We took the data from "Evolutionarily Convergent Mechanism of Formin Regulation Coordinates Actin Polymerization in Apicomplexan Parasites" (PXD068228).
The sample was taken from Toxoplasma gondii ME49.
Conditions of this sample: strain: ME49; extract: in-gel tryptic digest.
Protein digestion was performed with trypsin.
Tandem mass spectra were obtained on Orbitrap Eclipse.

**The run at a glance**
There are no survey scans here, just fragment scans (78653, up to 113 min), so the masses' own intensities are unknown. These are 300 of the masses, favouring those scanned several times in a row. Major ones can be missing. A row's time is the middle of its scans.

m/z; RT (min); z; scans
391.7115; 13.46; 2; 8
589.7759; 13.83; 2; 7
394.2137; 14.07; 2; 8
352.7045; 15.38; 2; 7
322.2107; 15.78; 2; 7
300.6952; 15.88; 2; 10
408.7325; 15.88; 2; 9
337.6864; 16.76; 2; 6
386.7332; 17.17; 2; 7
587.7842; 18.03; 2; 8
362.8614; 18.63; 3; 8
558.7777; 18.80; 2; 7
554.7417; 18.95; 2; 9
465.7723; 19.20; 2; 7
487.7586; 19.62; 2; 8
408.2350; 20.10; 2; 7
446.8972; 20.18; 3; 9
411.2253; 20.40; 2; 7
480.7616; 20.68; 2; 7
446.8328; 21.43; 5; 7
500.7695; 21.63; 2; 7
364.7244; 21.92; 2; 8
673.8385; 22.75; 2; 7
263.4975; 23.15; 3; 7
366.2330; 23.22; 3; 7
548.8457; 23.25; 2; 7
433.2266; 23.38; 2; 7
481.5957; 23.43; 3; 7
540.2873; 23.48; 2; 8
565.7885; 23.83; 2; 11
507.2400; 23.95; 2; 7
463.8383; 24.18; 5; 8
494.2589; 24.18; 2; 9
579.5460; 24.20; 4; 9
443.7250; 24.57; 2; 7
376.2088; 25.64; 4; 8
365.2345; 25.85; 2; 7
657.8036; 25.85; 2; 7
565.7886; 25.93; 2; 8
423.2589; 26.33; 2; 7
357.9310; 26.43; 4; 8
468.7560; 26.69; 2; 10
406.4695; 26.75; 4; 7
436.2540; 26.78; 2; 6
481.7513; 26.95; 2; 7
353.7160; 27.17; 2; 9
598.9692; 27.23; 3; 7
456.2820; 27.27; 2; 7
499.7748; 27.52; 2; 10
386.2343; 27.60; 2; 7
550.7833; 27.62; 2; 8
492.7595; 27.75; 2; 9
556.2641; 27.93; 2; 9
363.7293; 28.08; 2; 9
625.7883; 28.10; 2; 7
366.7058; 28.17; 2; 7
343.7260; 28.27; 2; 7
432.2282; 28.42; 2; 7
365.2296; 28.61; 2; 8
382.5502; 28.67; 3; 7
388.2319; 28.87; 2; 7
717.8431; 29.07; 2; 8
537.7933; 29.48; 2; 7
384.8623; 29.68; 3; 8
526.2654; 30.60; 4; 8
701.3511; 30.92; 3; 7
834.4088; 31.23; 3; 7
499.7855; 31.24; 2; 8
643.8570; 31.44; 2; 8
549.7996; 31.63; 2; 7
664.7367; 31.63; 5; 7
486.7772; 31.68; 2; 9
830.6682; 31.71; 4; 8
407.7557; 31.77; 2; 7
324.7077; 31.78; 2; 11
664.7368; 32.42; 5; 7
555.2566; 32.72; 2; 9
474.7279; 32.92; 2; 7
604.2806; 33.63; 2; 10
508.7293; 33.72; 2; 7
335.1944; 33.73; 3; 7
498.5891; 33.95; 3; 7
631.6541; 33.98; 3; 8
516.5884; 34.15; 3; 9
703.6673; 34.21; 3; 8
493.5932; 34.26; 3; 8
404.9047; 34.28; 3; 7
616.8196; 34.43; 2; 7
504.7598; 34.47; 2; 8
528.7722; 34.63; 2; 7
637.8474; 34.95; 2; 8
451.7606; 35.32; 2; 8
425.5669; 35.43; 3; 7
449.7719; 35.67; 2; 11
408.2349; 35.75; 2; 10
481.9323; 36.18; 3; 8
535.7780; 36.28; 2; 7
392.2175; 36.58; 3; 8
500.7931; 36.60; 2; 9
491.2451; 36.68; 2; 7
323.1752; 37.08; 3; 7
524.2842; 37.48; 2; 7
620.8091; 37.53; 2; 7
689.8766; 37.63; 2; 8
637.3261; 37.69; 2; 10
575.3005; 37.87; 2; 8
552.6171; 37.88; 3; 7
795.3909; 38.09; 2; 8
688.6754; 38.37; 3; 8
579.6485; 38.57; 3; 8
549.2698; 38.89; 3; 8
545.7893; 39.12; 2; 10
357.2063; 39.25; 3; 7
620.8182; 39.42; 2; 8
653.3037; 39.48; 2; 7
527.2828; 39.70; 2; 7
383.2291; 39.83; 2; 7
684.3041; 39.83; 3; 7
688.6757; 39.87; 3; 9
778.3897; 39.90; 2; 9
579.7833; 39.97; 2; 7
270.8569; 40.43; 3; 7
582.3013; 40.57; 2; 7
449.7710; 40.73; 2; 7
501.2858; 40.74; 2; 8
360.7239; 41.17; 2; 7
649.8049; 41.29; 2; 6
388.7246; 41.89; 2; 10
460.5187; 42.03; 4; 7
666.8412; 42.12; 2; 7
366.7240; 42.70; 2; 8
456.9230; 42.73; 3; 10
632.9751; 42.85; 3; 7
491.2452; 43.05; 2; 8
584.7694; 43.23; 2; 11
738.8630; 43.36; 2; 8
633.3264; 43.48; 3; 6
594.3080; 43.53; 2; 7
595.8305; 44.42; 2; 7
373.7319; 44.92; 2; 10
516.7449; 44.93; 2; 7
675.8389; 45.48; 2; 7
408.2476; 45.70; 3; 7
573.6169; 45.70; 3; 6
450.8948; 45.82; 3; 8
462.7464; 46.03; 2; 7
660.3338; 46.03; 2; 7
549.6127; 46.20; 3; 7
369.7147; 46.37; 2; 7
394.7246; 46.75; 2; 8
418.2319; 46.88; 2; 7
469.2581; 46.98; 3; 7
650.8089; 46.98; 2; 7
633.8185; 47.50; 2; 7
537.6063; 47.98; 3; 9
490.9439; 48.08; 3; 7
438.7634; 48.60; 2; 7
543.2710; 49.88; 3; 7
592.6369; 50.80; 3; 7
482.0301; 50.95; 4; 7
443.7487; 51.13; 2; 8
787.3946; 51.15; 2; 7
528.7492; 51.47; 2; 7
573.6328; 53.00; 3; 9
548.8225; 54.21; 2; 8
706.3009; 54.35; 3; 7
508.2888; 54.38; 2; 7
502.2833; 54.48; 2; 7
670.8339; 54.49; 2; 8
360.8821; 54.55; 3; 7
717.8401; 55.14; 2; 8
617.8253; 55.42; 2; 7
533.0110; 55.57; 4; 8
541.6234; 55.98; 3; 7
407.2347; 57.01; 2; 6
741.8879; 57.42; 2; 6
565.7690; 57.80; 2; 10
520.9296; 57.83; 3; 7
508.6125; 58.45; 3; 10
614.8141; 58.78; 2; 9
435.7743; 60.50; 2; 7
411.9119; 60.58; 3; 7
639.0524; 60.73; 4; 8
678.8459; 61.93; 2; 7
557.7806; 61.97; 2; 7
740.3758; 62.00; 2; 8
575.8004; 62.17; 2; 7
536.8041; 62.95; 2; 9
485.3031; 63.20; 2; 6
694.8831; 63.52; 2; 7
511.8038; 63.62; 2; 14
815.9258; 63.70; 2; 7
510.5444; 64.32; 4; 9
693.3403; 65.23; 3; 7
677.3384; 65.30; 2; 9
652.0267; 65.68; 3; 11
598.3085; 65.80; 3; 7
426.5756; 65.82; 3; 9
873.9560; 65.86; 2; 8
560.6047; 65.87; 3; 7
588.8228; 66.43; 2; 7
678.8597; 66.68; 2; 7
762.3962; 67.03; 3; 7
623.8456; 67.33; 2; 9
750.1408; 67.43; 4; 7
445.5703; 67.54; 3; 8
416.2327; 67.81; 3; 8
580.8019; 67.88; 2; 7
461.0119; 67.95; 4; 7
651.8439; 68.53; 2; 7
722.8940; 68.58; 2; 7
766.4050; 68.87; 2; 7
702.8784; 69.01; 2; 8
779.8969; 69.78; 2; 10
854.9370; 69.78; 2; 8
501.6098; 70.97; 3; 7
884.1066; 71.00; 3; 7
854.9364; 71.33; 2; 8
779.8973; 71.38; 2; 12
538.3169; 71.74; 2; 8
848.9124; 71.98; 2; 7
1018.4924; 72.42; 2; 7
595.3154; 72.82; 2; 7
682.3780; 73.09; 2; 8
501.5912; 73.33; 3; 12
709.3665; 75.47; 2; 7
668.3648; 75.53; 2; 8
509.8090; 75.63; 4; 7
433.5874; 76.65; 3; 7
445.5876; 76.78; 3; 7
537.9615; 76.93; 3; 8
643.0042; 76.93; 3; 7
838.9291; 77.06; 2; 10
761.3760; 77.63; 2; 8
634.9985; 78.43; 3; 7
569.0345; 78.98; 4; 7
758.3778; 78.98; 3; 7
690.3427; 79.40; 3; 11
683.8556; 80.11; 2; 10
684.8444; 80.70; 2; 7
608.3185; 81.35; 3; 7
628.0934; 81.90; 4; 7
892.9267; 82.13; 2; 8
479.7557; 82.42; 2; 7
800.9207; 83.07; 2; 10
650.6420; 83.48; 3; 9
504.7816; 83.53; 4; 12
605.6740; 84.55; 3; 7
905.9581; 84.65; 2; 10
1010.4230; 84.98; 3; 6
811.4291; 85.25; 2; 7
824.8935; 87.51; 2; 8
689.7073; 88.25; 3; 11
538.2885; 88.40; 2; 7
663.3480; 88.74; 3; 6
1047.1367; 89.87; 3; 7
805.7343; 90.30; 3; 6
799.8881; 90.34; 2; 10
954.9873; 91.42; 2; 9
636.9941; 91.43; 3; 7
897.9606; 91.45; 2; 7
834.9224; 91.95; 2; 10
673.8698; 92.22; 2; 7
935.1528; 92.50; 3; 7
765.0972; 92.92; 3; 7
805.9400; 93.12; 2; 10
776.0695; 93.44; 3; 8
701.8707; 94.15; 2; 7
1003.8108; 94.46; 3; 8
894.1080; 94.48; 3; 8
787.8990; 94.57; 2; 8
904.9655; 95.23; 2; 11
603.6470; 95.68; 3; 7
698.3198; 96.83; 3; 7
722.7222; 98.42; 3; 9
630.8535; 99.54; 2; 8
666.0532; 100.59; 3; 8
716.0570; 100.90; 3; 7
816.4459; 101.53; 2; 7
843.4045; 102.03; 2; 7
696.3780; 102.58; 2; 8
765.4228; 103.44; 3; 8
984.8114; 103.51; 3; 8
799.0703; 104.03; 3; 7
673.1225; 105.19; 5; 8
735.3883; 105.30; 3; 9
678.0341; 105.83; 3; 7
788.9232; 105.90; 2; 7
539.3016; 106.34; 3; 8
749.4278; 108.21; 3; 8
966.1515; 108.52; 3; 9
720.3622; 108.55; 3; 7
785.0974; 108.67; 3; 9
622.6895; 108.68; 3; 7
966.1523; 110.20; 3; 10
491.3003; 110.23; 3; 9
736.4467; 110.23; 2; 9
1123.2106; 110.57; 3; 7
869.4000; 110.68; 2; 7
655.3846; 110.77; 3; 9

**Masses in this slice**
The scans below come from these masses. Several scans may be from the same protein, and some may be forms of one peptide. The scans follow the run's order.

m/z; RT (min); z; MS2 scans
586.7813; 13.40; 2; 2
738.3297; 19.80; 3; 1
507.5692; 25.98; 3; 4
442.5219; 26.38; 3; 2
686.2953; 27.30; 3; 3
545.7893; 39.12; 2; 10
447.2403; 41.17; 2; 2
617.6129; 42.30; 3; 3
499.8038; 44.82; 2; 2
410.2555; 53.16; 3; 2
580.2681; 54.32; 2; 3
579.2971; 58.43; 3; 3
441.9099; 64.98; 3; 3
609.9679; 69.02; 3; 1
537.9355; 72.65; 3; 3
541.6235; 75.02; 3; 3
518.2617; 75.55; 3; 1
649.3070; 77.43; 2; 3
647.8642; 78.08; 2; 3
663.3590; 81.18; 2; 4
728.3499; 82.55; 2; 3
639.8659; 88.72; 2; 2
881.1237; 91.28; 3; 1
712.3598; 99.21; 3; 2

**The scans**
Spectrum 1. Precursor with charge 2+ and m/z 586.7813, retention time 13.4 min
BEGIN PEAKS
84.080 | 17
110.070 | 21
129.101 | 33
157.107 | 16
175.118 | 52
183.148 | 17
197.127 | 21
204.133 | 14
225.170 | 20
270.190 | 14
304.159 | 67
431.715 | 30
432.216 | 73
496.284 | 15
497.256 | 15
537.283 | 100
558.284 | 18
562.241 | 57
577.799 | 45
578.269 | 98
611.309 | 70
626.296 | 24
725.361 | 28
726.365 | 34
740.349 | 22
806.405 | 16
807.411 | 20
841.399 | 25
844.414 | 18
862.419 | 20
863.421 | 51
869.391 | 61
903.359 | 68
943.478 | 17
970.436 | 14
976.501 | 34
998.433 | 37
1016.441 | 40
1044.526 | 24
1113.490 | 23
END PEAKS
Fragment assignments: 157.107 (y1-H2O), 175.118 (y1), 270.190 (b2), 304.159 (y2), 496.284 (b4), 562.241 (y4), 611.309 (b5), 740.349 (b6), 841.399 (a7), 869.391 (b7), 903.359 (y7), 970.436 (a8), 998.433 (b8), 1016.441 (y8)
Interpretation: RLPEDEEER
Estimated probability: 99%
Also possible: -
Source protein: Eukaryotic translation initiation factor 3 subunit L (TGME49_273460, A0A125YVE4)

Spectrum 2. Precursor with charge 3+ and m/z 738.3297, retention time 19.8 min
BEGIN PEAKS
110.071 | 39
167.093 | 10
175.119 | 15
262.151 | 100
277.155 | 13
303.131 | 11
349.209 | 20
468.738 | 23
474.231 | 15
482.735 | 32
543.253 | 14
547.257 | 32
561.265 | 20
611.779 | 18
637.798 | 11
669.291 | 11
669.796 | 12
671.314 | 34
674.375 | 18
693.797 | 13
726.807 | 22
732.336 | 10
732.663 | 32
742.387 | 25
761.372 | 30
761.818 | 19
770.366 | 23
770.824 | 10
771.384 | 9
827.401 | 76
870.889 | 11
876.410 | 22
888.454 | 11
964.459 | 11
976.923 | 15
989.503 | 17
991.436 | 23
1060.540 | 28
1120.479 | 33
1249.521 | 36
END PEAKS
Fragment assignments: 110.071 (immonium H), 175.119 (y1), 262.151 (y2), 474.231 (y4), 482.735 (b9++), 543.253 (b5), 547.257 (b10++), 561.265 (y5), 611.779 (b11++), 669.291 (b12++), 669.796 (b12++ M+1), 671.314 (b6), 693.797 (y12++), 726.807 (b13++), 732.663 (prec-NH3+++), 761.372 (y7), 827.401 (b8), 876.410 (y8), 964.459 (b9), 991.436 (y9), 1120.479 (y10), 1249.521 (y11)
Interpretation: REEGAQVGHEEDDSLSPDSR
Estimated probability: 99%
Also possible: -
Source protein: Eukaryotic translation initiation factor 3 subunit L (TGME49_273460, A0A125YVE4)

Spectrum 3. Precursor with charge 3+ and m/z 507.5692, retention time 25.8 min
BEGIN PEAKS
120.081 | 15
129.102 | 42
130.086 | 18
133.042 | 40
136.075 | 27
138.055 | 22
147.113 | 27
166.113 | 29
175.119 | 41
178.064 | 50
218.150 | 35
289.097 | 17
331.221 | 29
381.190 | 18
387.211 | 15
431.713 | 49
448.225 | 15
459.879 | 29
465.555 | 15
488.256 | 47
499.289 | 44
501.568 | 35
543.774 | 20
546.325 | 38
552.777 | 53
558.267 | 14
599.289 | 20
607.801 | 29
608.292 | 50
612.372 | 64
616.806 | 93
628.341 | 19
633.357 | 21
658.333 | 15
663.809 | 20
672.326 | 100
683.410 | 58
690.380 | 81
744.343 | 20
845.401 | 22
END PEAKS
Fragment assignments: 133.042 (a1), 166.113 (y2++), 175.119 (y1), 289.097 (b2), 331.221 (y2), 381.190 (y5++), 431.713 (y6++), 488.256 (y7++), 501.568 (prec-H2O+++), 543.774 (y8-H2O++), 552.777 (y8++), 558.267 (y4-NH3), 607.801 (y9-H2O++), 608.292 (y9-NH3++), 616.806 (y9++), 672.326 (y10-NH3++), 744.343 (y5-NH3)
Interpretation: C[Carbamidomethyl]QQEITWEDRR
Estimated probability: 99%
Also possible: -
Source protein: Eukaryotic translation initiation factor 3 subunit L (TGME49_273460, A0A125YVE4)

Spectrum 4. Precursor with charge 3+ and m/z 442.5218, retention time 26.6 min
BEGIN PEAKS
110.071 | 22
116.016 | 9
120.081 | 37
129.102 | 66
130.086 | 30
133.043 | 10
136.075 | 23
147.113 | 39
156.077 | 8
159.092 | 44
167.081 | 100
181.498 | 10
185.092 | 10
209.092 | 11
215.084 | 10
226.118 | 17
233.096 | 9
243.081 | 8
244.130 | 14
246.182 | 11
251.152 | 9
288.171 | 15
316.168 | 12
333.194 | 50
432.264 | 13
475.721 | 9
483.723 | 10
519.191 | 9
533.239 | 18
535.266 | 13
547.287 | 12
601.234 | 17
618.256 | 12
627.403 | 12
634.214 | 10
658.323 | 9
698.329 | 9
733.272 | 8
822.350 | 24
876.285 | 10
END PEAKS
Fragment assignments: 129.102 (y1-H2O), 130.086 (y1-NH3), 133.043 (immonium C(cam)), 147.113 (y1), 159.092 (immonium W), 233.096 (a2), 243.081 (b2-H2O), 316.168 (y2-NH3), 333.194 (y2), 432.264 (y3), 475.721 (y7++), 519.191 (int(DKDC[Carbamidomethyl])), 533.239 (y8++), 547.287 (y4), 601.234 (b5-H2O), 822.350 (y6), 876.285 (b7-H2O)
Interpretation: EMDKDC[Carbamidomethyl]DVWK
Estimated probability: 99%
Also possible: -
Source protein: Eukaryotic translation initiation factor 3 subunit L (TGME49_273460, A0A125YVE4)

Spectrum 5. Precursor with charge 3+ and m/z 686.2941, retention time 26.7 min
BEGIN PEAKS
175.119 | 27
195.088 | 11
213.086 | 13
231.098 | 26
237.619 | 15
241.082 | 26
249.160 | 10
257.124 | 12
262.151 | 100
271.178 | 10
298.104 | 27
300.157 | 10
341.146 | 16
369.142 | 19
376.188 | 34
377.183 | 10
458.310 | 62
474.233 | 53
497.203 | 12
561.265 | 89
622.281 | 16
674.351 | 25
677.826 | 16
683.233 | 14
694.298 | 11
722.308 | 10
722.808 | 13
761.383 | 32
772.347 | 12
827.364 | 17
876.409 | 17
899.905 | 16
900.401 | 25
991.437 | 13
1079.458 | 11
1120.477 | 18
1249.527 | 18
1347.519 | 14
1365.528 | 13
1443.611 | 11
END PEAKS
Against scan 2, the neutral mass is about 156.11 Da lighter. Shared peaks include that scan's y2, y4, y5, y7, y8, y9, y10 and y11.
Fragment assignments: 175.119 (y1), 195.088 (int(GH)), 213.086 (int(PD)), 231.098 (a2), 237.619 (y4++), 241.082 (b2-H2O), 257.124 (int(GAQ)), 262.151 (y2), 298.104 (b3-H2O), 369.142 (b4-H2O), 377.183 (y3), 474.233 (y4), 497.203 (b5-H2O), 561.265 (y5), 674.351 (y6), 722.308 (y13++), 722.808 (y13++ M+1), 761.383 (y7), 827.364 (y15-NH3++), 876.409 (y8), 899.905 (y17++), 900.401 (y17++ M+1), 991.437 (y9), 1120.477 (y10), 1249.527 (y11), 1365.528 (b13-H2O), 1443.611 (y13)
Interpretation: EEGAQVGHEEDDSLSPDSR
Estimated probability: 99%
Also possible: -
Source protein: Eukaryotic translation initiation factor 3 subunit L (TGME49_273460, A0A125YVE4)

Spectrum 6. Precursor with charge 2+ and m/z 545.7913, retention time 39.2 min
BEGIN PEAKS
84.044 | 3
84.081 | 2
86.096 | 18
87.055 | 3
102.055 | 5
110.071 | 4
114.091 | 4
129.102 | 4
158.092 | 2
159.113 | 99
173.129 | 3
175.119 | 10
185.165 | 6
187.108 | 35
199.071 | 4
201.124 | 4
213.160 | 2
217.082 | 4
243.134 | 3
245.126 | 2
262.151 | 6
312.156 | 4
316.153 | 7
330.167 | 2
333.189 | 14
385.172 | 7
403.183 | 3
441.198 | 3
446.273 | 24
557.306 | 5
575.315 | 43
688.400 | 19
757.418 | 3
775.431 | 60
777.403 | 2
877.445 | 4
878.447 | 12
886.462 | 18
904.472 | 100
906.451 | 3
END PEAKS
Fragment assignments: 84.044 (immonium E-H2O), 86.096 (immonium L/I), 102.055 (immonium E), 158.092 (y1-NH3), 159.113 (a2), 173.129 (int(SI-CO)), 175.119 (y1), 187.108 (b2), 199.071 (int(ES-H2O)), 201.124 (int(SI)), 217.082 (int(ES)), 243.134 (int(IE)), 245.126 (y2-NH3), 262.151 (y2), 312.156 (int(ESI-H2O)), 316.153 (b3), 330.167 (int(ESI)), 333.189 (y3), 385.172 (b4-H2O), 403.183 (b4), 446.273 (y4), 557.306 (y5-H2O), 575.315 (y5), 688.400 (y6), 757.418 (y7-H2O), 775.431 (y7), 886.462 (y8-H2O), 904.472 (y8)
Interpretation: SVESIELASR
Estimated probability: 99%
Also possible: -
Source protein: Eukaryotic translation initiation factor 3 subunit L (TGME49_273460, A0A125YVE4)

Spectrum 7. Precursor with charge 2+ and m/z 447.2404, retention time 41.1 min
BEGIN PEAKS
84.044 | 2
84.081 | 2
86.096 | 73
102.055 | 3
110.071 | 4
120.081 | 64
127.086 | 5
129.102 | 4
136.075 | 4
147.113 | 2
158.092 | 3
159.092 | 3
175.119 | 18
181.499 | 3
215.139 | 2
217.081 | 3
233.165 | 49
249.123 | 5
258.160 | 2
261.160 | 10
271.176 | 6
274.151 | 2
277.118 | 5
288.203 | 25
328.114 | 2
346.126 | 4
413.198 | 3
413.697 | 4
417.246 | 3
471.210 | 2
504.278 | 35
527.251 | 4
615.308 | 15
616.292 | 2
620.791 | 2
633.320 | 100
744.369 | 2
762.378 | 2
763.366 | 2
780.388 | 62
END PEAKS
Fragment assignments: 84.044 (immonium E-H2O), 86.096 (immonium L/I), 102.055 (immonium E), 120.081 (immonium F), 158.092 (y1-NH3), 175.119 (y1), 217.081 (int(ES)), 233.165 (a2), 249.123 (int(FE-CO)), 261.160 (b2), 271.176 (y2-NH3), 277.118 (int(FE)), 288.203 (y2), 328.114 (int(ESE-H2O)), 346.126 (int(ESE)), 417.246 (y3), 504.278 (y4), 615.308 (y5-H2O), 616.292 (y5-NH3), 633.320 (y5), 762.378 (y6-H2O), 763.366 (y6-NH3), 780.388 (y6)
Interpretation: LFESEIR
Estimated probability: 99%
Also possible: -
Source protein: Eukaryotic translation initiation factor 3 subunit L (TGME49_273460, A0A125YVE4)

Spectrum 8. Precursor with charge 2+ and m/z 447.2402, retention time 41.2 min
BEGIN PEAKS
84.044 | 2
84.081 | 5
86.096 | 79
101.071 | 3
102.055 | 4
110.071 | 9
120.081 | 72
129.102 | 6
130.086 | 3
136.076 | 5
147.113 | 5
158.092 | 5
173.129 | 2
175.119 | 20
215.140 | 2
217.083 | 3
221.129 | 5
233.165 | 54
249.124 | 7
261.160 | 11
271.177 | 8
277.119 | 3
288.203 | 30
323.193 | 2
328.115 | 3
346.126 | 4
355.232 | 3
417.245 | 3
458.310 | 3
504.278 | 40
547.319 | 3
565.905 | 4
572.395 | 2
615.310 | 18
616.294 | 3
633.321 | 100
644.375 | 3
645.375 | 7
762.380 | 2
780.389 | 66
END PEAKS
Same precursor as scan 7 and at about the same time. Recurring here: scan 7's b2, y1, y2, y3, y4, y5 and y6.
Fragment assignments: 84.044 (immonium E-H2O), 86.096 (immonium L/I), 102.055 (immonium E), 120.081 (immonium F), 158.092 (y1-NH3), 175.119 (y1), 217.083 (int(ES)), 233.165 (a2), 249.124 (int(FE-CO)), 261.160 (b2), 271.177 (y2-NH3), 277.119 (int(FE)), 288.203 (y2), 328.115 (int(ESE-H2O)), 346.126 (int(ESE)), 417.245 (y3), 504.278 (y4), 615.310 (y5-H2O), 616.294 (y5-NH3), 633.321 (y5), 762.380 (y6-H2O), 780.389 (y6)
Interpretation: LFESEIR
Estimated probability: 99%
Also possible: -
Source protein: Eukaryotic translation initiation factor 3 subunit L (TGME49_273460, A0A125YVE4)

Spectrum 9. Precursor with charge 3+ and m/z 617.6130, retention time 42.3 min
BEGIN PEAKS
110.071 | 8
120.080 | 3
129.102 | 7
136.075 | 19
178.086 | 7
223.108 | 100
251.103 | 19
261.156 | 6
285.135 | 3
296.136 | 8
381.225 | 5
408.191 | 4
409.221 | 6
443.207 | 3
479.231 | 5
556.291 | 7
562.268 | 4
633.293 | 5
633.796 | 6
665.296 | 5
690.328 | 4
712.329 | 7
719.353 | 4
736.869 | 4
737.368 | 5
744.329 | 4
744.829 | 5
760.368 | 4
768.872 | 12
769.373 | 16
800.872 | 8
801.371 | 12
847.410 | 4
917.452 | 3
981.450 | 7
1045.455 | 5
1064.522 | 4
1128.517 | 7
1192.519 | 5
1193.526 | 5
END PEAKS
Fragment assignments: 110.071 (immonium H), 120.080 (immonium F), 129.102 (y1-H2O), 136.075 (immonium Y), 223.108 (a2), 251.103 (b2), 261.156 (y2), 285.135 (int(HF)), 296.136 (int(SAH)), 408.191 (y3), 409.221 (int(LSAH)), 443.207 (int(SAHF)), 479.231 (y4), 562.268 (y5-CH4SO), 633.293 (y10-CH4SO++), 633.796 (y10-CH4SO++ M+1), 665.296 (y10++), 690.328 (y6-CH4SO), 712.329 (y12-CH4SO++), 744.329 (y12++), 744.829 (y12++ M+1), 768.872 (y13-CH4SO++), 769.373 (y13-CH4SO++ M+1), 800.872 (y13++), 801.371 (y13++ M+1), 981.450 (y8-CH4SO), 1045.455 (y8), 1128.517 (y9-CH4SO), 1192.519 (y9), 1193.526 (y9 M+1)
Interpretation: SYLSAHFYQQM[Oxidation]AM[Oxidation]NK
Estimated probability: 99%
Also possible: -
Source protein: Eukaryotic translation initiation factor 3 subunit L (TGME49_273460, A0A125YVE4)

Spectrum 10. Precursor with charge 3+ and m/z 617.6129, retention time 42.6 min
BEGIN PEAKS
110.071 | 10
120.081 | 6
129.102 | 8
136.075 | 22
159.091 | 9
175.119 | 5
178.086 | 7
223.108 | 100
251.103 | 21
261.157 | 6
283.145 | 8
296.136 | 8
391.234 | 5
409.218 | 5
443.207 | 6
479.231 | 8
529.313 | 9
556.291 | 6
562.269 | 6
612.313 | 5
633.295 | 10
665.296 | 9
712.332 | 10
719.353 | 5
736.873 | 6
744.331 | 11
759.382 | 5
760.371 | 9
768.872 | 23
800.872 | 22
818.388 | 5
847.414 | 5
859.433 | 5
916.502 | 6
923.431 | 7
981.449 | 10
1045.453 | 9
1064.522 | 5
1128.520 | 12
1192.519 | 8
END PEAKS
The same precursor as scan 9 and at about the same time. Recurring here: that scan's b2, y2, y4, y8, y9, y10++, y12++ and y13++.
Fragment assignments: 110.071 (immonium H), 120.081 (immonium F), 129.102 (y1-H2O), 136.075 (immonium Y), 223.108 (a2), 251.103 (b2), 261.157 (y2), 296.136 (int(SAH)), 443.207 (int(SAHF)), 479.231 (y4), 562.269 (y5-CH4SO), 633.295 (y10-CH4SO++), 665.296 (y10++), 712.332 (y12-CH4SO++), 744.331 (y12++), 768.872 (y13-CH4SO++), 800.872 (y13++), 818.388 (y7-CH4SO), 981.449 (y8-CH4SO), 1045.453 (y8), 1128.520 (y9-CH4SO), 1192.519 (y9)
Interpretation: SYLSAHFYQQM[Oxidation]AM[Oxidation]NK
Estimated probability: 99%
Also possible: -
Source protein: Eukaryotic translation initiation factor 3 subunit L (TGME49_273460, A0A125YVE4)

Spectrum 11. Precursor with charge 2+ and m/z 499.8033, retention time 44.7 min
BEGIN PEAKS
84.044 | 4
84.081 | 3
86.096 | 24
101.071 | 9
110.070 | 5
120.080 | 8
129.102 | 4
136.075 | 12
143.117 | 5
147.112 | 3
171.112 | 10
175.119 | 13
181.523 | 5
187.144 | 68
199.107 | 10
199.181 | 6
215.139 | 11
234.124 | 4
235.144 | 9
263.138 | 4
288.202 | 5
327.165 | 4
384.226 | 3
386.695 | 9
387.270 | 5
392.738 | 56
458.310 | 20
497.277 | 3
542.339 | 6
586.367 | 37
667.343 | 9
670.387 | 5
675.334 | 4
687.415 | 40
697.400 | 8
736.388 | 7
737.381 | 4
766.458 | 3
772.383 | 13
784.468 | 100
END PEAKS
Fragment assignments: 84.044 (immonium Q-NH3), 86.096 (immonium L/I), 101.071 (immonium Q), 143.117 (int(AV-CO)), 171.112 (int(AV)), 175.119 (y1), 187.144 (a2), 199.107 (int(PT)), 215.139 (b2), 288.202 (y2), 327.165 (int(PTQ)), 384.226 (y7-NH3++), 387.270 (y3), 392.738 (y7++), 458.310 (y4), 586.367 (y5), 670.387 (y6-NH3), 687.415 (y6), 766.458 (y7-H2O), 784.468 (y7)
Interpretation: TLPTQAVLR
Estimated probability: 99%
Also possible: -
Source protein: Uncharacterized protein (TGME49_224000, S8GEQ4)

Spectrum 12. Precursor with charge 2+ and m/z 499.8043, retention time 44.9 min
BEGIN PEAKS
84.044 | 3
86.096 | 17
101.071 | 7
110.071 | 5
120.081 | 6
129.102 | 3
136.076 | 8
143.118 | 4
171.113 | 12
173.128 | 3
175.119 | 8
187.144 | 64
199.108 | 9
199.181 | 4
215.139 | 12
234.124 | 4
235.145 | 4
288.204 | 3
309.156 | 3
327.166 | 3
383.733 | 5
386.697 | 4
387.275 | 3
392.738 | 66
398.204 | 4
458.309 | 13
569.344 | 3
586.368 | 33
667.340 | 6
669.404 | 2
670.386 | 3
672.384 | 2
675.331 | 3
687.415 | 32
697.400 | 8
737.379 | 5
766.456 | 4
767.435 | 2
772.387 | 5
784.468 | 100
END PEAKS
Same precursor as scan 11 and at about the same time. Recurring here: that scan's y1, y2, y3, y4, y5, y6, y7 and y7++.
Fragment assignments: 84.044 (immonium Q-NH3), 86.096 (immonium L/I), 101.071 (immonium Q), 143.118 (int(AV-CO)), 171.113 (int(AV)), 175.119 (y1), 187.144 (a2), 199.108 (int(PT)), 215.139 (b2), 288.204 (y2), 309.156 (int(PTQ-H2O)), 327.166 (int(PTQ)), 383.733 (y7-H2O++), 387.275 (y3), 392.738 (y7++), 398.204 (int(PTQA)), 458.309 (y4), 569.344 (y5-NH3), 586.368 (y5), 669.404 (y6-H2O), 670.386 (y6-NH3), 687.415 (y6), 766.456 (y7-H2O), 767.435 (y7-NH3), 784.468 (y7)
Interpretation: TLPTQAVLR
Estimated probability: 99%
Also possible: -
Source protein: Uncharacterized protein (TGME49_224000, S8GEQ4)

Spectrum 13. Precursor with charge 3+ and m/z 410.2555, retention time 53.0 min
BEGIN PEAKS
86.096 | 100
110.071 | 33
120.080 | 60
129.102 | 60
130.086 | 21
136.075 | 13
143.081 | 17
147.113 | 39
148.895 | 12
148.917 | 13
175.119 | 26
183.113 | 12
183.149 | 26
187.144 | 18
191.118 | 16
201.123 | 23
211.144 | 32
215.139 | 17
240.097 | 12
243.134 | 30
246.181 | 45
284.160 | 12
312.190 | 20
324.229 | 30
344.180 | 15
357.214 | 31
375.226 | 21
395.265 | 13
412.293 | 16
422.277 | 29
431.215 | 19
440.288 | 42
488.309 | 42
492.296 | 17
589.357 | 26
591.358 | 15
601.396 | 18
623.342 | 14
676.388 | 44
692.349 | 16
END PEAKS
Fragment assignments: 86.096 (immonium L/I), 129.102 (y1-H2O), 130.086 (y1-NH3), 147.113 (y1), 183.113 (int(LS-H2O)), 183.149 (int(PL-CO)), 187.144 (int(TL-CO)), 201.123 (int(LS)), 211.144 (int(PL)), 215.139 (int(TL)), 243.134 (int(LE)), 246.181 (y2), 312.190 (b6-NH3++), 324.229 (int(PLL)), 344.180 (int(TLE)), 357.214 (y3-H2O), 375.226 (y3), 412.293 (a4), 422.277 (b4-H2O), 431.215 (int(STLE)), 440.288 (b4), 488.309 (y4), 492.296 (b9++), 589.357 (y5), 676.388 (y6)
Interpretation: KTPLLSTLEVK
Estimated probability: 99%
Also possible: -
Source protein: Uncharacterized protein (TGME49_224000, S8GEQ4)

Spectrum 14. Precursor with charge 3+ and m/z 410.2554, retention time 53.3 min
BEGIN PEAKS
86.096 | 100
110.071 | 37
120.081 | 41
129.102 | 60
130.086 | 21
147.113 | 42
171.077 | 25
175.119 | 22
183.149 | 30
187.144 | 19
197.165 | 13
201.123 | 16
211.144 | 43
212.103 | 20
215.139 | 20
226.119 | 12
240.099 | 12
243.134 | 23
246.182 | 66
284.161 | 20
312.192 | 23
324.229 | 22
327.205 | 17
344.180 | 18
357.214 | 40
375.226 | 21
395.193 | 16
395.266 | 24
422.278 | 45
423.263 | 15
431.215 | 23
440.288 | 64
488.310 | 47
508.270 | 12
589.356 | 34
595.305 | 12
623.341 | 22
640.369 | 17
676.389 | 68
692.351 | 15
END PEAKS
Same precursor as scan 13 and at about the same time. Recurring here: that scan's b4, y1, y2, y3, y4, y5 and y6.
Fragment assignments: 86.096 (immonium L/I), 129.102 (y1-H2O), 130.086 (y1-NH3), 147.113 (y1), 183.149 (int(PL-CO)), 187.144 (int(TL-CO)), 201.123 (int(LS)), 211.144 (int(PL)), 215.139 (int(TL)), 243.134 (int(LE)), 246.182 (y2), 312.192 (b6-NH3++), 324.229 (int(PLL)), 327.205 (b3), 344.180 (int(TLE)), 357.214 (y3-H2O), 375.226 (y3), 422.278 (b4-H2O), 423.263 (b4-NH3), 431.215 (int(STLE)), 440.288 (b4), 488.310 (y4), 589.356 (y5), 676.389 (y6)
Interpretation: KTPLLSTLEVK
Estimated probability: 98%
Also possible: -
Source protein: Uncharacterized protein (TGME49_224000, S8GEQ4)

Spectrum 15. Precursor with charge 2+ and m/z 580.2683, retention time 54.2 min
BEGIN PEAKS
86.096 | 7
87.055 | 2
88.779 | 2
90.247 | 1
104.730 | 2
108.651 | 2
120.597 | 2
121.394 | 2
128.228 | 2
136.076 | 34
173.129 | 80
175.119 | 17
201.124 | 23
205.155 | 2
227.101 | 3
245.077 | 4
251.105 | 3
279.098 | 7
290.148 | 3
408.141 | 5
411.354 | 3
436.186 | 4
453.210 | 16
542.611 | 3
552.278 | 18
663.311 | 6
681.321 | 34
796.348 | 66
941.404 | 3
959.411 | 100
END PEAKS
Fragment assignments: 86.096 (immonium L/I), 136.076 (immonium Y), 173.129 (a2), 175.119 (y1), 201.124 (b2), 245.077 (int(DE)), 251.105 (int(YD-CO)), 279.098 (int(YD)), 290.148 (y2), 408.141 (int(YDE)), 436.186 (y3-NH3), 453.210 (y3), 552.278 (y4), 663.311 (y5-H2O), 681.321 (y5), 796.348 (y6), 941.404 (y7-H2O), 959.411 (y7)
Interpretation: SLYDEVYDR
Estimated probability: 99%
Also possible: -
Source protein: Eukaryotic translation initiation factor 3 subunit L (TGME49_273460, A0A125YVE4)

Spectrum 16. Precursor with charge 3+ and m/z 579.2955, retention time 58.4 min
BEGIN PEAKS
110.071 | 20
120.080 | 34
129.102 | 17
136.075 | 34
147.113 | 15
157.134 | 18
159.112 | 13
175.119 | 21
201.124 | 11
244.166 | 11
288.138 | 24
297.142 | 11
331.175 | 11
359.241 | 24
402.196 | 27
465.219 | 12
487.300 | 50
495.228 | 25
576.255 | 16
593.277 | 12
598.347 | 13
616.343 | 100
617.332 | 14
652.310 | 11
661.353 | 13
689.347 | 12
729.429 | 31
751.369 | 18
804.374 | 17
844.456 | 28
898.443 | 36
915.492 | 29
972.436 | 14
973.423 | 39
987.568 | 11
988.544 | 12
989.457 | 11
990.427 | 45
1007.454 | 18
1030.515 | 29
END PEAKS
Fragment assignments: 110.071 (immonium H), 175.119 (y1), 288.138 (b5-H2O++), 297.142 (b5++), 359.241 (y3), 402.196 (b7-H2O++), 465.219 (b4), 487.300 (y4), 495.228 (b9-H2O++), 576.255 (b5-NH3), 593.277 (b5), 616.343 (y5), 689.347 (b6-NH3), 729.429 (y6), 804.374 (b7-NH3), 844.456 (y7), 915.492 (y8), 989.457 (b9-H2O), 990.427 (b9-NH3), 1007.454 (b9), 1030.515 (y9)
Interpretation: QAQHQIDADIEQALR
Estimated probability: 99%
Also possible: -
Source protein: Uncharacterized protein (TGME49_224000, S8GEQ4)

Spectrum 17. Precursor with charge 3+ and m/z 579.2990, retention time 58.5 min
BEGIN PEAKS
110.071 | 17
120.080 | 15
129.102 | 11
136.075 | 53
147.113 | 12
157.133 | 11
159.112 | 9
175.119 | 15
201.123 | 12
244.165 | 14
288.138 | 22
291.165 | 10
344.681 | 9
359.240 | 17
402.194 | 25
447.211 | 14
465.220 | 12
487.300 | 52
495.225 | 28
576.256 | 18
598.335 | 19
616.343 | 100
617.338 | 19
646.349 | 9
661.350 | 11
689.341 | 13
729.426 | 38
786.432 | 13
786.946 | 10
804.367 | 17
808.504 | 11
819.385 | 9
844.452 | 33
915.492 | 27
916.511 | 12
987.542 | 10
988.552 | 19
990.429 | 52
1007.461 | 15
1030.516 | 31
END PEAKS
The same precursor as scan 16 and at about the same time. The peaks in common include scan 16's y1, y3, y4, y5, y6, y7, y8 and y9.
Fragment assignments: 110.071 (immonium H), 175.119 (y1), 288.138 (b5-H2O++), 344.681 (b6-H2O++), 359.240 (y3), 402.194 (b7-H2O++), 447.211 (b4-H2O), 465.220 (b4), 487.300 (y4), 495.225 (b9-H2O++), 576.256 (b5-NH3), 598.335 (y5-H2O), 616.343 (y5), 689.341 (b6-NH3), 729.426 (y6), 804.367 (b7-NH3), 844.452 (y7), 915.492 (y8), 990.429 (b9-NH3), 1007.461 (b9), 1030.516 (y9)
Interpretation: QAQHQIDADIEQALR
Estimated probability: 99%
Also possible: -
Source protein: Uncharacterized protein (TGME49_224000, S8GEQ4)

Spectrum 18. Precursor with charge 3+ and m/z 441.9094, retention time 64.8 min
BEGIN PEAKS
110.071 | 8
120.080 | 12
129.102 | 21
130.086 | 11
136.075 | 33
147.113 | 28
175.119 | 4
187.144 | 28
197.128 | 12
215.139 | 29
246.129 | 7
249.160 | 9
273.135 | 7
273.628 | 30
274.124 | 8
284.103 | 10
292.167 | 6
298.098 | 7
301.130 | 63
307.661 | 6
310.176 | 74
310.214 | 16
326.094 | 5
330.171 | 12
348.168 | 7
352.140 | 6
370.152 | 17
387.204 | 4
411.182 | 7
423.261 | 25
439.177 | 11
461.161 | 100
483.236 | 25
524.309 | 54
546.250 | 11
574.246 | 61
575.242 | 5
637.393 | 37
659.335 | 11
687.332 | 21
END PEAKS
Fragment assignments: 110.071 (immonium H), 129.102 (y1-H2O), 130.086 (y1-NH3), 136.075 (immonium Y), 147.113 (y1), 187.144 (int(IT-CO)), 197.128 (int(IT-H2O)), 215.139 (int(IT)), 246.129 (int(C[Carbamidomethyl]L-CO)), 273.135 (a2), 274.124 (int(C[Carbamidomethyl]L)), 292.167 (y2-H2O), 298.098 (int(HC[Carbamidomethyl])), 301.130 (b2), 310.176 (y2), 387.204 (int(C[Carbamidomethyl]LI)), 411.182 (int(HC[Carbamidomethyl]L)), 423.261 (y3), 461.161 (b3), 524.309 (y4), 546.250 (a4), 574.246 (b4), 637.393 (y5), 659.335 (a5), 687.332 (b5)
Interpretation: YHC[Carbamidomethyl]LIITLYK
Estimated probability: 99%
Also possible: -
Source protein: Eukaryotic translation initiation factor 3 subunit L (TGME49_273460, A0A125YVE4)

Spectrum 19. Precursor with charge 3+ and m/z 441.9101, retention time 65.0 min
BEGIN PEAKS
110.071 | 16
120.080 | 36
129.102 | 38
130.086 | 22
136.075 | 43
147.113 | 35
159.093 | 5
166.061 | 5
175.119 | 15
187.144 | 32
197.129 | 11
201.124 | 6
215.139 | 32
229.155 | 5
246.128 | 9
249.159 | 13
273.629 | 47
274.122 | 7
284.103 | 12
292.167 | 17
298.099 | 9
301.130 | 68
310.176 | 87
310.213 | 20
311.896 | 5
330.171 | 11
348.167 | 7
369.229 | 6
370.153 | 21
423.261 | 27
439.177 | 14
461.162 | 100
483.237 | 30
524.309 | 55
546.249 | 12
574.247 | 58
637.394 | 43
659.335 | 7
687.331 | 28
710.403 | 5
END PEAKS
The same precursor as scan 18 and at about the same time. The peaks in common include that scan's b3, b4, b5, y1, y2, y3, y4 and y5.
Fragment assignments: 110.071 (immonium H), 129.102 (y1-H2O), 130.086 (y1-NH3), 136.075 (immonium Y), 147.113 (y1), 187.144 (int(IT-CO)), 197.129 (int(IT-H2O)), 215.139 (int(IT)), 246.128 (int(C[Carbamidomethyl]L-CO)), 274.122 (int(C[Carbamidomethyl]L)), 292.167 (y2-H2O), 298.099 (int(HC[Carbamidomethyl])), 301.130 (b2), 310.176 (y2), 423.261 (y3), 461.162 (b3), 524.309 (y4), 546.249 (a4), 574.247 (b4), 637.394 (y5), 659.335 (a5), 687.331 (b5)
Interpretation: YHC[Carbamidomethyl]LIITLYK
Estimated probability: 99%
Also possible: -
Source protein: Eukaryotic translation initiation factor 3 subunit L (TGME49_273460, A0A125YVE4)

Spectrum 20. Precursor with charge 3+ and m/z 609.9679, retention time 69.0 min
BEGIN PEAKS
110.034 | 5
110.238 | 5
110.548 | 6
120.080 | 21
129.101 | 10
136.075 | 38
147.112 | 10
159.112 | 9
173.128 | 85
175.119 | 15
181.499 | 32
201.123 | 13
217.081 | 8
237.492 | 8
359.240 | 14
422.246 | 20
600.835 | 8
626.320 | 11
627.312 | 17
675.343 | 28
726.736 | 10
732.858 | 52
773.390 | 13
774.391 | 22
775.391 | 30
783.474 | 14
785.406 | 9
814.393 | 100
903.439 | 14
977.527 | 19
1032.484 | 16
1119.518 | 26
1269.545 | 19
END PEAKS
Fragment assignments: 136.075 (immonium Y), 173.128 (a2), 175.119 (y1), 201.123 (b2), 359.240 (y3), 422.246 (y7++), 675.343 (y11++), 732.858 (y12++), 814.393 (y13++)
Interpretation: SLYDEVYDRNVDAIR
Estimated probability: 90%
Also possible: -
Source protein: Eukaryotic translation initiation factor 3 subunit L (TGME49_273460, A0A125YVE4)

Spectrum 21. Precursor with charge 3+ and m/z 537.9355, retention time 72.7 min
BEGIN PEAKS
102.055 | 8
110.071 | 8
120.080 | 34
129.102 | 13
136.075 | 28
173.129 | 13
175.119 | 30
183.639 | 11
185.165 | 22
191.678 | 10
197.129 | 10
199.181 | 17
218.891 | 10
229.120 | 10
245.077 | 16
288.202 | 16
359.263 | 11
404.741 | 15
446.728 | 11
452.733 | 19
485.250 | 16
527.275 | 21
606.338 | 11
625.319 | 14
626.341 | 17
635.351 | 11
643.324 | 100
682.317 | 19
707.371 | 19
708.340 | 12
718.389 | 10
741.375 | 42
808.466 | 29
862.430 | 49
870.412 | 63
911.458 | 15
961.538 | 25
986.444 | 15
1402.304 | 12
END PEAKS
Fragment assignments: 102.055 (immonium E), 120.080 (immonium F), 136.075 (immonium Y), 175.119 (y1), 229.120 (int(EV)), 245.077 (int(DE)), 485.250 (y3), 527.275 (b4), 625.319 (y5-H2O), 626.341 (b5), 643.324 (y5), 741.375 (b6), 870.412 (b7), 986.444 (y8)
Interpretation: RWPSVDEVGTFYR
Estimated probability: 99%
Also possible: -
Source protein: Eukaryotic translation initiation factor 3 subunit L (TGME49_273460, A0A125YVE4)

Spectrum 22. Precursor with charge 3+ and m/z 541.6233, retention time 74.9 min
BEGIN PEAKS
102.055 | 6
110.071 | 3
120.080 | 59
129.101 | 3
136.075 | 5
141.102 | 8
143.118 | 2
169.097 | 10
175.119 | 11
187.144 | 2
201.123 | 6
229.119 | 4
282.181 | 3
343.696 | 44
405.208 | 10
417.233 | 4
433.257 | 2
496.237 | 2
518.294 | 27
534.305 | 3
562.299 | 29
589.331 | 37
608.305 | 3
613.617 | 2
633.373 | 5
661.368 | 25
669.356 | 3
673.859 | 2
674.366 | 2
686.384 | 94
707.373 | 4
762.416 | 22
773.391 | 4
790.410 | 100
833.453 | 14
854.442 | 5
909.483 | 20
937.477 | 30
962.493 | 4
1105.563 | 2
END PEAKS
Fragment assignments: 102.055 (immonium E), 120.080 (immonium F), 136.075 (immonium Y), 141.102 (int(PA-CO)), 169.097 (int(PA)), 175.119 (y1), 201.123 (int(EV-CO)), 229.119 (int(EV)), 282.181 (int(PAL)), 343.696 (y6++), 405.208 (y3), 417.233 (y7++), 433.257 (b3), 518.294 (y4), 534.305 (a4), 562.299 (b4), 589.331 (y5), 633.373 (a5), 661.368 (b5), 669.356 (y6-NH3), 686.384 (y6), 762.416 (a6), 773.391 (b6-NH3), 790.410 (b6), 833.453 (y7), 909.483 (a7), 937.477 (b7), 962.493 (y8), 1105.563 (b9)
Interpretation: RLYEVEFPALTER
Estimated probability: 99%
Also possible: -
Source protein: Eukaryotic translation initiation factor 3 subunit L (TGME49_273460, A0A125YVE4)

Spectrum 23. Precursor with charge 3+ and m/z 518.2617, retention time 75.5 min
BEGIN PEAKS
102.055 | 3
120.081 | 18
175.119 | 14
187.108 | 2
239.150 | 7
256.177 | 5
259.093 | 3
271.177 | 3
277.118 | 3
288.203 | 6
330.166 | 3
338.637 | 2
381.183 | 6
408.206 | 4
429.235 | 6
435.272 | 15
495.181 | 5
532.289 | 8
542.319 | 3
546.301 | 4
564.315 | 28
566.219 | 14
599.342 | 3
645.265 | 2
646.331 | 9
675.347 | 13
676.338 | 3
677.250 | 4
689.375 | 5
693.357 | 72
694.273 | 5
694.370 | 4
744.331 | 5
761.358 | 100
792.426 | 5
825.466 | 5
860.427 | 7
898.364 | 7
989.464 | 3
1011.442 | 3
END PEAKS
Fragment assignments: 102.055 (immonium E), 120.081 (b2-NH3++), 175.119 (y1), 239.150 (b2-NH3), 256.177 (b2), 259.093 (int(EE)), 271.177 (y2-NH3), 277.118 (int(FE)), 288.203 (y2), 381.183 (b6++), 435.272 (y3), 532.289 (b4), 546.301 (y4-H2O), 564.315 (y4), 646.331 (b5), 675.347 (y5-H2O), 693.357 (y5), 744.331 (b6-NH3), 761.358 (b6), 792.426 (y6), 860.427 (b7), 989.464 (b8)
Interpretation: VRFENDVEEFLR
Estimated probability: 99%
Also possible: -
Source protein: Eukaryotic translation initiation factor 3 subunit L (TGME49_273460, A0A125YVE4)

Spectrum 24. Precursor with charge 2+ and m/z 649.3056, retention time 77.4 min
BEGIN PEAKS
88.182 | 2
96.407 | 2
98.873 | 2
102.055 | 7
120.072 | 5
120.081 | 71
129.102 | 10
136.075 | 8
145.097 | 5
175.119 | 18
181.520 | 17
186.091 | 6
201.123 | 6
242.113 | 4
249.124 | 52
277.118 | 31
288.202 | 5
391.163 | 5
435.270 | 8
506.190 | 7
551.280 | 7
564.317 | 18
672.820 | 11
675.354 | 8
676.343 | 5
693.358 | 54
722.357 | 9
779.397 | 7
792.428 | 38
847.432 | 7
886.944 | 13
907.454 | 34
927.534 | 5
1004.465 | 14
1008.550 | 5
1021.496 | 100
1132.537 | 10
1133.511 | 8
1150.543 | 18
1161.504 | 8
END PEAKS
Relative to scan 23, the neutral mass is about 255.17 Da lighter. Shared peaks include that scan's y1, y2, y3, y4, y5 and y6. Moved by the same mass: scan 23's b4 to 277.118 (b2 here), b5 to 391.163 (b3 here), b6 to 506.190 (b4 here).
Fragment assignments: 102.055 (immonium E), 120.081 (immonium F), 175.119 (y1), 249.124 (a2), 277.118 (b2), 288.202 (y2), 391.163 (b3), 435.270 (y3), 506.190 (b4), 564.317 (y4), 675.354 (y5-H2O), 693.358 (y5), 792.428 (y6), 907.454 (y7), 1004.465 (y8-NH3), 1021.496 (y8), 1132.537 (y9-H2O), 1133.511 (y9-NH3), 1150.543 (y9)
Interpretation: FENDVEEFLR
Estimated probability: 99%
Also possible: -
Source protein: Eukaryotic translation initiation factor 3 subunit L (TGME49_273460, A0A125YVE4)

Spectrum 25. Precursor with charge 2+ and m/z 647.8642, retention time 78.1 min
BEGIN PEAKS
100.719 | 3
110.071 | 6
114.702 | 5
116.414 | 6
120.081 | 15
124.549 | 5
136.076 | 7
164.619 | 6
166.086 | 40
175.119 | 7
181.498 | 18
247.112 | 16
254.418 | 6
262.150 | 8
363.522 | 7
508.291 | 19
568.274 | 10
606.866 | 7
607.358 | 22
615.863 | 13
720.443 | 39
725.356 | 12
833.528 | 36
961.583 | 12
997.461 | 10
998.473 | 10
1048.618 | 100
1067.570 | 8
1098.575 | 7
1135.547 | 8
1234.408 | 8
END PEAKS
Fragment assignments: 120.081 (immonium F), 175.119 (y1), 247.112 (b2), 262.150 (y2), 508.291 (y4), 607.358 (y5), 615.863 (prec-CH4SO++), 720.443 (y6), 833.528 (y7), 961.583 (y8), 1048.618 (y9)
Interpretation: VM[Oxidation]SQLLVFVSR
Estimated probability: 99%
Also possible: -
Source protein: Eukaryotic translation initiation factor 3 subunit L (TGME49_273460, A0A125YVE4)

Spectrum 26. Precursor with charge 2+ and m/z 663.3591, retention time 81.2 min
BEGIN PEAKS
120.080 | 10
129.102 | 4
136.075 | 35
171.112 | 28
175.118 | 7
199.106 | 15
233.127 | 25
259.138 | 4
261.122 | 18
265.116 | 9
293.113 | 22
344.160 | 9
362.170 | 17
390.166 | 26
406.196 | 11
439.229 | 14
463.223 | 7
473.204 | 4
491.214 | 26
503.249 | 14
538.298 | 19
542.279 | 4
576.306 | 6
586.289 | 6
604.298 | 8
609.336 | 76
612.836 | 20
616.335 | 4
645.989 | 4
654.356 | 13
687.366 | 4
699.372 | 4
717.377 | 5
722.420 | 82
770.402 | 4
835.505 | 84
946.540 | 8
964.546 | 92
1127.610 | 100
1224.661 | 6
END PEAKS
Fragment assignments: 136.075 (immonium Y), 171.112 (a2), 175.118 (y1), 199.106 (b2), 233.127 (int(PY-CO)), 259.138 (y2-NH3), 261.122 (int(PY)), 265.116 (int(YT)), 293.113 (int(YE)), 344.160 (b3-H2O), 362.170 (b3), 390.166 (int(PYE)), 406.196 (int(YEL)), 439.229 (y3), 473.204 (b4-H2O), 491.214 (b4), 503.249 (int(PYEL)), 538.298 (y4), 576.306 (a5), 586.289 (b5-H2O), 604.298 (b5), 609.336 (y5), 612.836 (y10++), 616.335 (int(PYELL)), 654.356 (prec-H2O++), 699.372 (b6-H2O), 717.377 (b6), 722.420 (y6), 770.402 (b7-H2O), 835.505 (y7), 946.540 (y8-H2O), 964.546 (y8), 1127.610 (y9), 1224.661 (y10)
Interpretation: TPYELLAVYTR
Estimated probability: 99%
Also possible: -
Source protein: Uncharacterized protein (TGME49_224000, S8GEQ4)

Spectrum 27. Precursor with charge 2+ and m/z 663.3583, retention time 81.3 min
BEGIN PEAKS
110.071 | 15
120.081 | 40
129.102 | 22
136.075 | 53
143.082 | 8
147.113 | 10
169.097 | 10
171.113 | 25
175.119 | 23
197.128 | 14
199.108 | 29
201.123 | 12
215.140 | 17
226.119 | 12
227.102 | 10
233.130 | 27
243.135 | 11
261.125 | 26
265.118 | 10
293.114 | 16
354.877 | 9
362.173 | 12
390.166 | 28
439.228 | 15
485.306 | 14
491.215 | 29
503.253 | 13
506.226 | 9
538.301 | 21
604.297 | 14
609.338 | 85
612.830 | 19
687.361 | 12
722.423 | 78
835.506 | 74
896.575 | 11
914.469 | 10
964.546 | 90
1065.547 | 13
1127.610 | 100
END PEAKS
Same precursor as scan 26 and at about the same time. Recurring here: scan 26's y3, y4, y5, y6, y7, y8, y9 and y10++.
Fragment assignments: 136.075 (immonium Y), 171.113 (a2), 175.119 (y1), 199.108 (b2), 215.140 (int(EL-CO)), 233.130 (int(PY-CO)), 243.135 (int(EL)), 261.125 (int(PY)), 265.118 (int(YT)), 293.114 (int(YE)), 362.173 (b3), 390.166 (int(PYE)), 439.228 (y3), 491.215 (b4), 503.253 (int(PYEL)), 538.301 (y4), 604.297 (b5), 609.338 (y5), 612.830 (y10++), 722.423 (y6), 835.506 (y7), 964.546 (y8), 1127.610 (y9)
Interpretation: TPYELLAVYTR
Estimated probability: 99%
Also possible: -
Source protein: Uncharacterized protein (TGME49_224000, S8GEQ4)

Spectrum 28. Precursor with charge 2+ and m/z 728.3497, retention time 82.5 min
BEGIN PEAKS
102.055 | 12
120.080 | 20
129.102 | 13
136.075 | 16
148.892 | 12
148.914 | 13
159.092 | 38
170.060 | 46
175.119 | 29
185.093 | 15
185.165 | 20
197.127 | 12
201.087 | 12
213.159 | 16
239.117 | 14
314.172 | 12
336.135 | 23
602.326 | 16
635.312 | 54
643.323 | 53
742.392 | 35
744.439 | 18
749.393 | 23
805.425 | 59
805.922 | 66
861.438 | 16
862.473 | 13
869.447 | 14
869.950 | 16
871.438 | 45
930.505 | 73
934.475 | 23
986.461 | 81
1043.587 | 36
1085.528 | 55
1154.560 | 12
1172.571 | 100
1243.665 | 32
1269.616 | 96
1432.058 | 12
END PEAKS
Relative to scan 21, this peptide measures about 156.10 Da lighter. The peaks in common include scan 21's y1, y5 and y8.
Fragment assignments: 102.055 (immonium E), 120.080 (immonium F), 136.075 (immonium Y), 159.092 (immonium W), 175.119 (y1), 185.093 (int(PS)), 635.312 (y11++), 643.323 (y5), 742.392 (y6), 871.438 (y7), 986.461 (y8), 1085.528 (y9), 1154.560 (y10-H2O), 1172.571 (y10), 1269.616 (y11)
Interpretation: WPSVDEVGTFYR
Estimated probability: 99%
Also possible: -
Source protein: Eukaryotic translation initiation factor 3 subunit L (TGME49_273460, A0A125YVE4)

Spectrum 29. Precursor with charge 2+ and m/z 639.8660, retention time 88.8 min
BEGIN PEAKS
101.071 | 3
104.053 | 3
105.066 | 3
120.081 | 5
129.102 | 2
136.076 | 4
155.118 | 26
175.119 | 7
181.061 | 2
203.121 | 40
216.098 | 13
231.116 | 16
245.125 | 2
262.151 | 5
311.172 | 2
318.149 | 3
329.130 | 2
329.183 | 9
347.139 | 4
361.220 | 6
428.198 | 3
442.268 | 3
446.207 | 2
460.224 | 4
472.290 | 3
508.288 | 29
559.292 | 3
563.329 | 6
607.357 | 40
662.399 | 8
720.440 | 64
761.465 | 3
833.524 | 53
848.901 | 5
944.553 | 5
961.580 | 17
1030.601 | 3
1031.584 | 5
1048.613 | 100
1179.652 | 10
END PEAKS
Relative to scan 25, the neutral mass is about 16.00 Da lighter. Shared peaks include that scan's y1, y2, y4, y5, y6, y7, y8 and y9. Shifted by that mass: scan 25's b2 to 231.116.
Fragment assignments: 101.071 (immonium Q), 104.053 (immonium M), 120.081 (immonium F), 175.119 (y1), 203.121 (a2), 216.098 (int(SQ)), 231.116 (b2), 245.125 (y2-NH3), 262.151 (y2), 311.172 (int(SQL-H2O)), 318.149 (b3), 329.130 (int(MSQ-H2O)), 329.183 (int(SQL)), 347.139 (int(MSQ)), 361.220 (y3), 428.198 (b4-H2O), 442.268 (int(SQLL)), 446.207 (b4), 460.224 (int(MSQL)), 472.290 (y8-H2O++), 508.288 (y4), 559.292 (b5), 607.357 (y5), 720.440 (y6), 833.524 (y7), 944.553 (y8-NH3), 961.580 (y8), 1030.601 (y9-H2O), 1031.584 (y9-NH3), 1048.613 (y9), 1179.652 (y10)
Interpretation: VMSQLLVFVSR
Estimated probability: 99%
Also possible: -
Source protein: Eukaryotic translation initiation factor 3 subunit L (TGME49_273460, A0A125YVE4)

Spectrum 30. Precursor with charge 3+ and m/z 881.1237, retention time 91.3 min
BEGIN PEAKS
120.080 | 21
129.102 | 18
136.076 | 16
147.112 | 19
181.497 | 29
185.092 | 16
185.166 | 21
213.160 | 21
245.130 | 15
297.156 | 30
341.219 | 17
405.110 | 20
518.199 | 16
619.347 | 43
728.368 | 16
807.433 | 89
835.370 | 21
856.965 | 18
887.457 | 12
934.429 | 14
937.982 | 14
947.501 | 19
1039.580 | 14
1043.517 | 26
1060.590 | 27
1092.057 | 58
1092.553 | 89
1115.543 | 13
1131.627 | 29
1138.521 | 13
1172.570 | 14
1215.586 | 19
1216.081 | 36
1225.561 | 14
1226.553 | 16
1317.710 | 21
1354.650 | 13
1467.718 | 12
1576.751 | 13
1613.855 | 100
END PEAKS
Fragment assignments: 129.102 (y1-H2O), 147.112 (y1), 185.166 (a2), 213.160 (b2), 297.156 (int(PAQ)), 341.219 (b3), 405.110 (int(C[Carbamidomethyl]ED)), 807.433 (y14++), 856.965 (y15++), 947.501 (y8), 1060.590 (y9), 1131.627 (y10), 1317.710 (y11), 1613.855 (y14)
Interpretation: VLQAC[Carbamidomethyl]EDLVPAQWAIEDKDSLIK
Estimated probability: 90%
Also possible: -
Source protein: Uncharacterized protein (TGME49_224000, S8GEQ4)

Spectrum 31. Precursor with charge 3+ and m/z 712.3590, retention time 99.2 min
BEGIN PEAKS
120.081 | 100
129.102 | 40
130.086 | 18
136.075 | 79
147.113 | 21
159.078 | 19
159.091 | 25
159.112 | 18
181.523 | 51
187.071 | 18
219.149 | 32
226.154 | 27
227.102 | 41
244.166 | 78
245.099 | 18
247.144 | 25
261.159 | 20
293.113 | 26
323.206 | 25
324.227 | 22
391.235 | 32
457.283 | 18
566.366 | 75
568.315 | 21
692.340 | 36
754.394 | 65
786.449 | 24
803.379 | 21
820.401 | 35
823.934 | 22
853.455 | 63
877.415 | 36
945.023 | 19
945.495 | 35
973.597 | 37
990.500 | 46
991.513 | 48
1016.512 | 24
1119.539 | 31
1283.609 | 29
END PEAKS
Fragment assignments: 120.081 (immonium F), 129.102 (y1-H2O), 130.086 (y1-NH3), 136.075 (immonium Y), 147.113 (y1), 159.078 (a2), 159.091 (immonium W), 187.071 (b2), 226.154 (y2-H2O), 244.166 (y2), 293.113 (int(YE)), 391.235 (y3), 568.315 (b6), 692.340 (y5), 754.394 (b7), 803.379 (y6-NH3), 820.401 (y6), 853.455 (b8), 990.500 (y8), 1016.512 (b9), 1119.539 (y9)
Interpretation: DAGKPVWVYEGLQWDFPK
Estimated probability: 99%
Also possible: -
Source protein: Uncharacterized protein (TGME49_224000, S8GEQ4)

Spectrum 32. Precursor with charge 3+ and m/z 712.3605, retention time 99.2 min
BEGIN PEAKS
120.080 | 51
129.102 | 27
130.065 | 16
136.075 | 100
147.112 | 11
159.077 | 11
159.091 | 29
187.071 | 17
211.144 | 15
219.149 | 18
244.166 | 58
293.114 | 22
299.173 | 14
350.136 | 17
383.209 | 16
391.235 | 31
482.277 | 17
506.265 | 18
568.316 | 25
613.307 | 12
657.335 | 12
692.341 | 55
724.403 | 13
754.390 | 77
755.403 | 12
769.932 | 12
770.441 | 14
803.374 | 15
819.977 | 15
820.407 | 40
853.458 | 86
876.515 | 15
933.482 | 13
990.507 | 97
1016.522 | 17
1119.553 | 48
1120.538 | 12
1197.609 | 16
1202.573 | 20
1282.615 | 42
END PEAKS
Same precursor as scan 31 and at about the same time. Shared peaks include that scan's b9, y1, y2, y3, y5, y6, y8 and y9.
Fragment assignments: 120.080 (immonium F), 129.102 (y1-H2O), 136.075 (immonium Y), 147.112 (y1), 159.077 (a2), 159.091 (immonium W), 187.071 (b2), 244.166 (y2), 293.114 (int(YE)), 299.173 (int(GLQ)), 350.136 (int(YEG)), 383.209 (int(PVW)), 391.235 (y3), 482.277 (int(PVWV)), 506.265 (y4), 568.316 (b6), 692.341 (y5), 754.390 (b7), 803.374 (y6-NH3), 820.407 (y6), 853.458 (b8), 933.482 (y7), 990.507 (y8), 1016.522 (b9), 1119.553 (y9), 1202.573 (b11), 1282.615 (y10)
Interpretation: DAGKPVWVYEGLQWDFPK
Estimated probability: 99%
Also possible: -
Source protein: Uncharacterized protein (TGME49_224000, S8GEQ4)

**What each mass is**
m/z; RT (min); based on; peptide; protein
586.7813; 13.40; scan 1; RLPEDEEER; Eukaryotic translation initiation factor 3 subunit L (A0A125YVE4)
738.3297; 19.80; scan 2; REEGAQVGHEEDDSLSPDSR; Eukaryotic translation initiation factor 3 subunit L (A0A125YVE4)
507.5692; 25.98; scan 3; C[Carbamidomethyl]QQEITWEDRR; Eukaryotic translation initiation factor 3 subunit L (A0A125YVE4)
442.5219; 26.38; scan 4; EMDKDC[Carbamidomethyl]DVWK; Eukaryotic translation initiation factor 3 subunit L (A0A125YVE4)
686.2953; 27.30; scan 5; EEGAQVGHEEDDSLSPDSR; Eukaryotic translation initiation factor 3 subunit L (A0A125YVE4)
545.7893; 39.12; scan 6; SVESIELASR; Eukaryotic translation initiation factor 3 subunit L (A0A125YVE4)
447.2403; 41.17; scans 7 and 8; LFESEIR; Eukaryotic translation initiation factor 3 subunit L (A0A125YVE4)
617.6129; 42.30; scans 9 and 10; SYLSAHFYQQM[Oxidation]AM[Oxidation]NK; Eukaryotic translation initiation factor 3 subunit L (A0A125YVE4)
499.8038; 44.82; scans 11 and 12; TLPTQAVLR; Uncharacterized protein (S8GEQ4)
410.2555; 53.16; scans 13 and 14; KTPLLSTLEVK; Uncharacterized protein (S8GEQ4)
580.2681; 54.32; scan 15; SLYDEVYDR; Eukaryotic translation initiation factor 3 subunit L (A0A125YVE4)
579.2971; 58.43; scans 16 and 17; QAQHQIDADIEQALR; Uncharacterized protein (S8GEQ4)
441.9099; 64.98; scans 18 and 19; YHC[Carbamidomethyl]LIITLYK; Eukaryotic translation initiation factor 3 subunit L (A0A125YVE4)
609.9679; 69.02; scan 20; SLYDEVYDRNVDAIR; Eukaryotic translation initiation factor 3 subunit L (A0A125YVE4)
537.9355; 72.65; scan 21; RWPSVDEVGTFYR; Eukaryotic translation initiation factor 3 subunit L (A0A125YVE4)
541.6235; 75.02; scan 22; RLYEVEFPALTER; Eukaryotic translation initiation factor 3 subunit L (A0A125YVE4)
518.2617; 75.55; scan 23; VRFENDVEEFLR; Eukaryotic translation initiation factor 3 subunit L (A0A125YVE4)
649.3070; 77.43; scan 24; FENDVEEFLR; Eukaryotic translation initiation factor 3 subunit L (A0A125YVE4)
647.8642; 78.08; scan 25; VM[Oxidation]SQLLVFVSR; Eukaryotic translation initiation factor 3 subunit L (A0A125YVE4)
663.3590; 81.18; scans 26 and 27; TPYELLAVYTR; Uncharacterized protein (S8GEQ4)
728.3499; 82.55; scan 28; WPSVDEVGTFYR; Eukaryotic translation initiation factor 3 subunit L (A0A125YVE4)
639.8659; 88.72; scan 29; VMSQLLVFVSR; Eukaryotic translation initiation factor 3 subunit L (A0A125YVE4)
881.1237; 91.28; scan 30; VLQAC[Carbamidomethyl]EDLVPAQWAIEDKDSLIK; Uncharacterized protein (S8GEQ4)
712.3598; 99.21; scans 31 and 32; DAGKPVWVYEGLQWDFPK; Uncharacterized protein (S8GEQ4)

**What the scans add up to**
- Scans 1, 2, 3, 4, 5, 6, 7, 8, 9, 10, 15, 18, 19, 20, 21, 22, 23, 24, 25, 28 and 29: 17 peptides of Eukaryotic translation initiation factor 3 subunit L (TGME49_273460, A0A125YVE4). These scans cover residues 18-37, 68-107, 113-125, 130-139, 150-160, 220-228, 234-243, 276-282, 309-318, 351-361 and 364-378 of its 639 residues.
- Scans 11, 12, 13, 14, 16, 17, 26, 27, 30, 31 and 32: 6 peptides of Uncharacterized protein (TGME49_224000, S8GEQ4). These scans cover residues 129-143, 157-179, 224-234, 275-283, 403-413 and 647-664 of its 740 residues.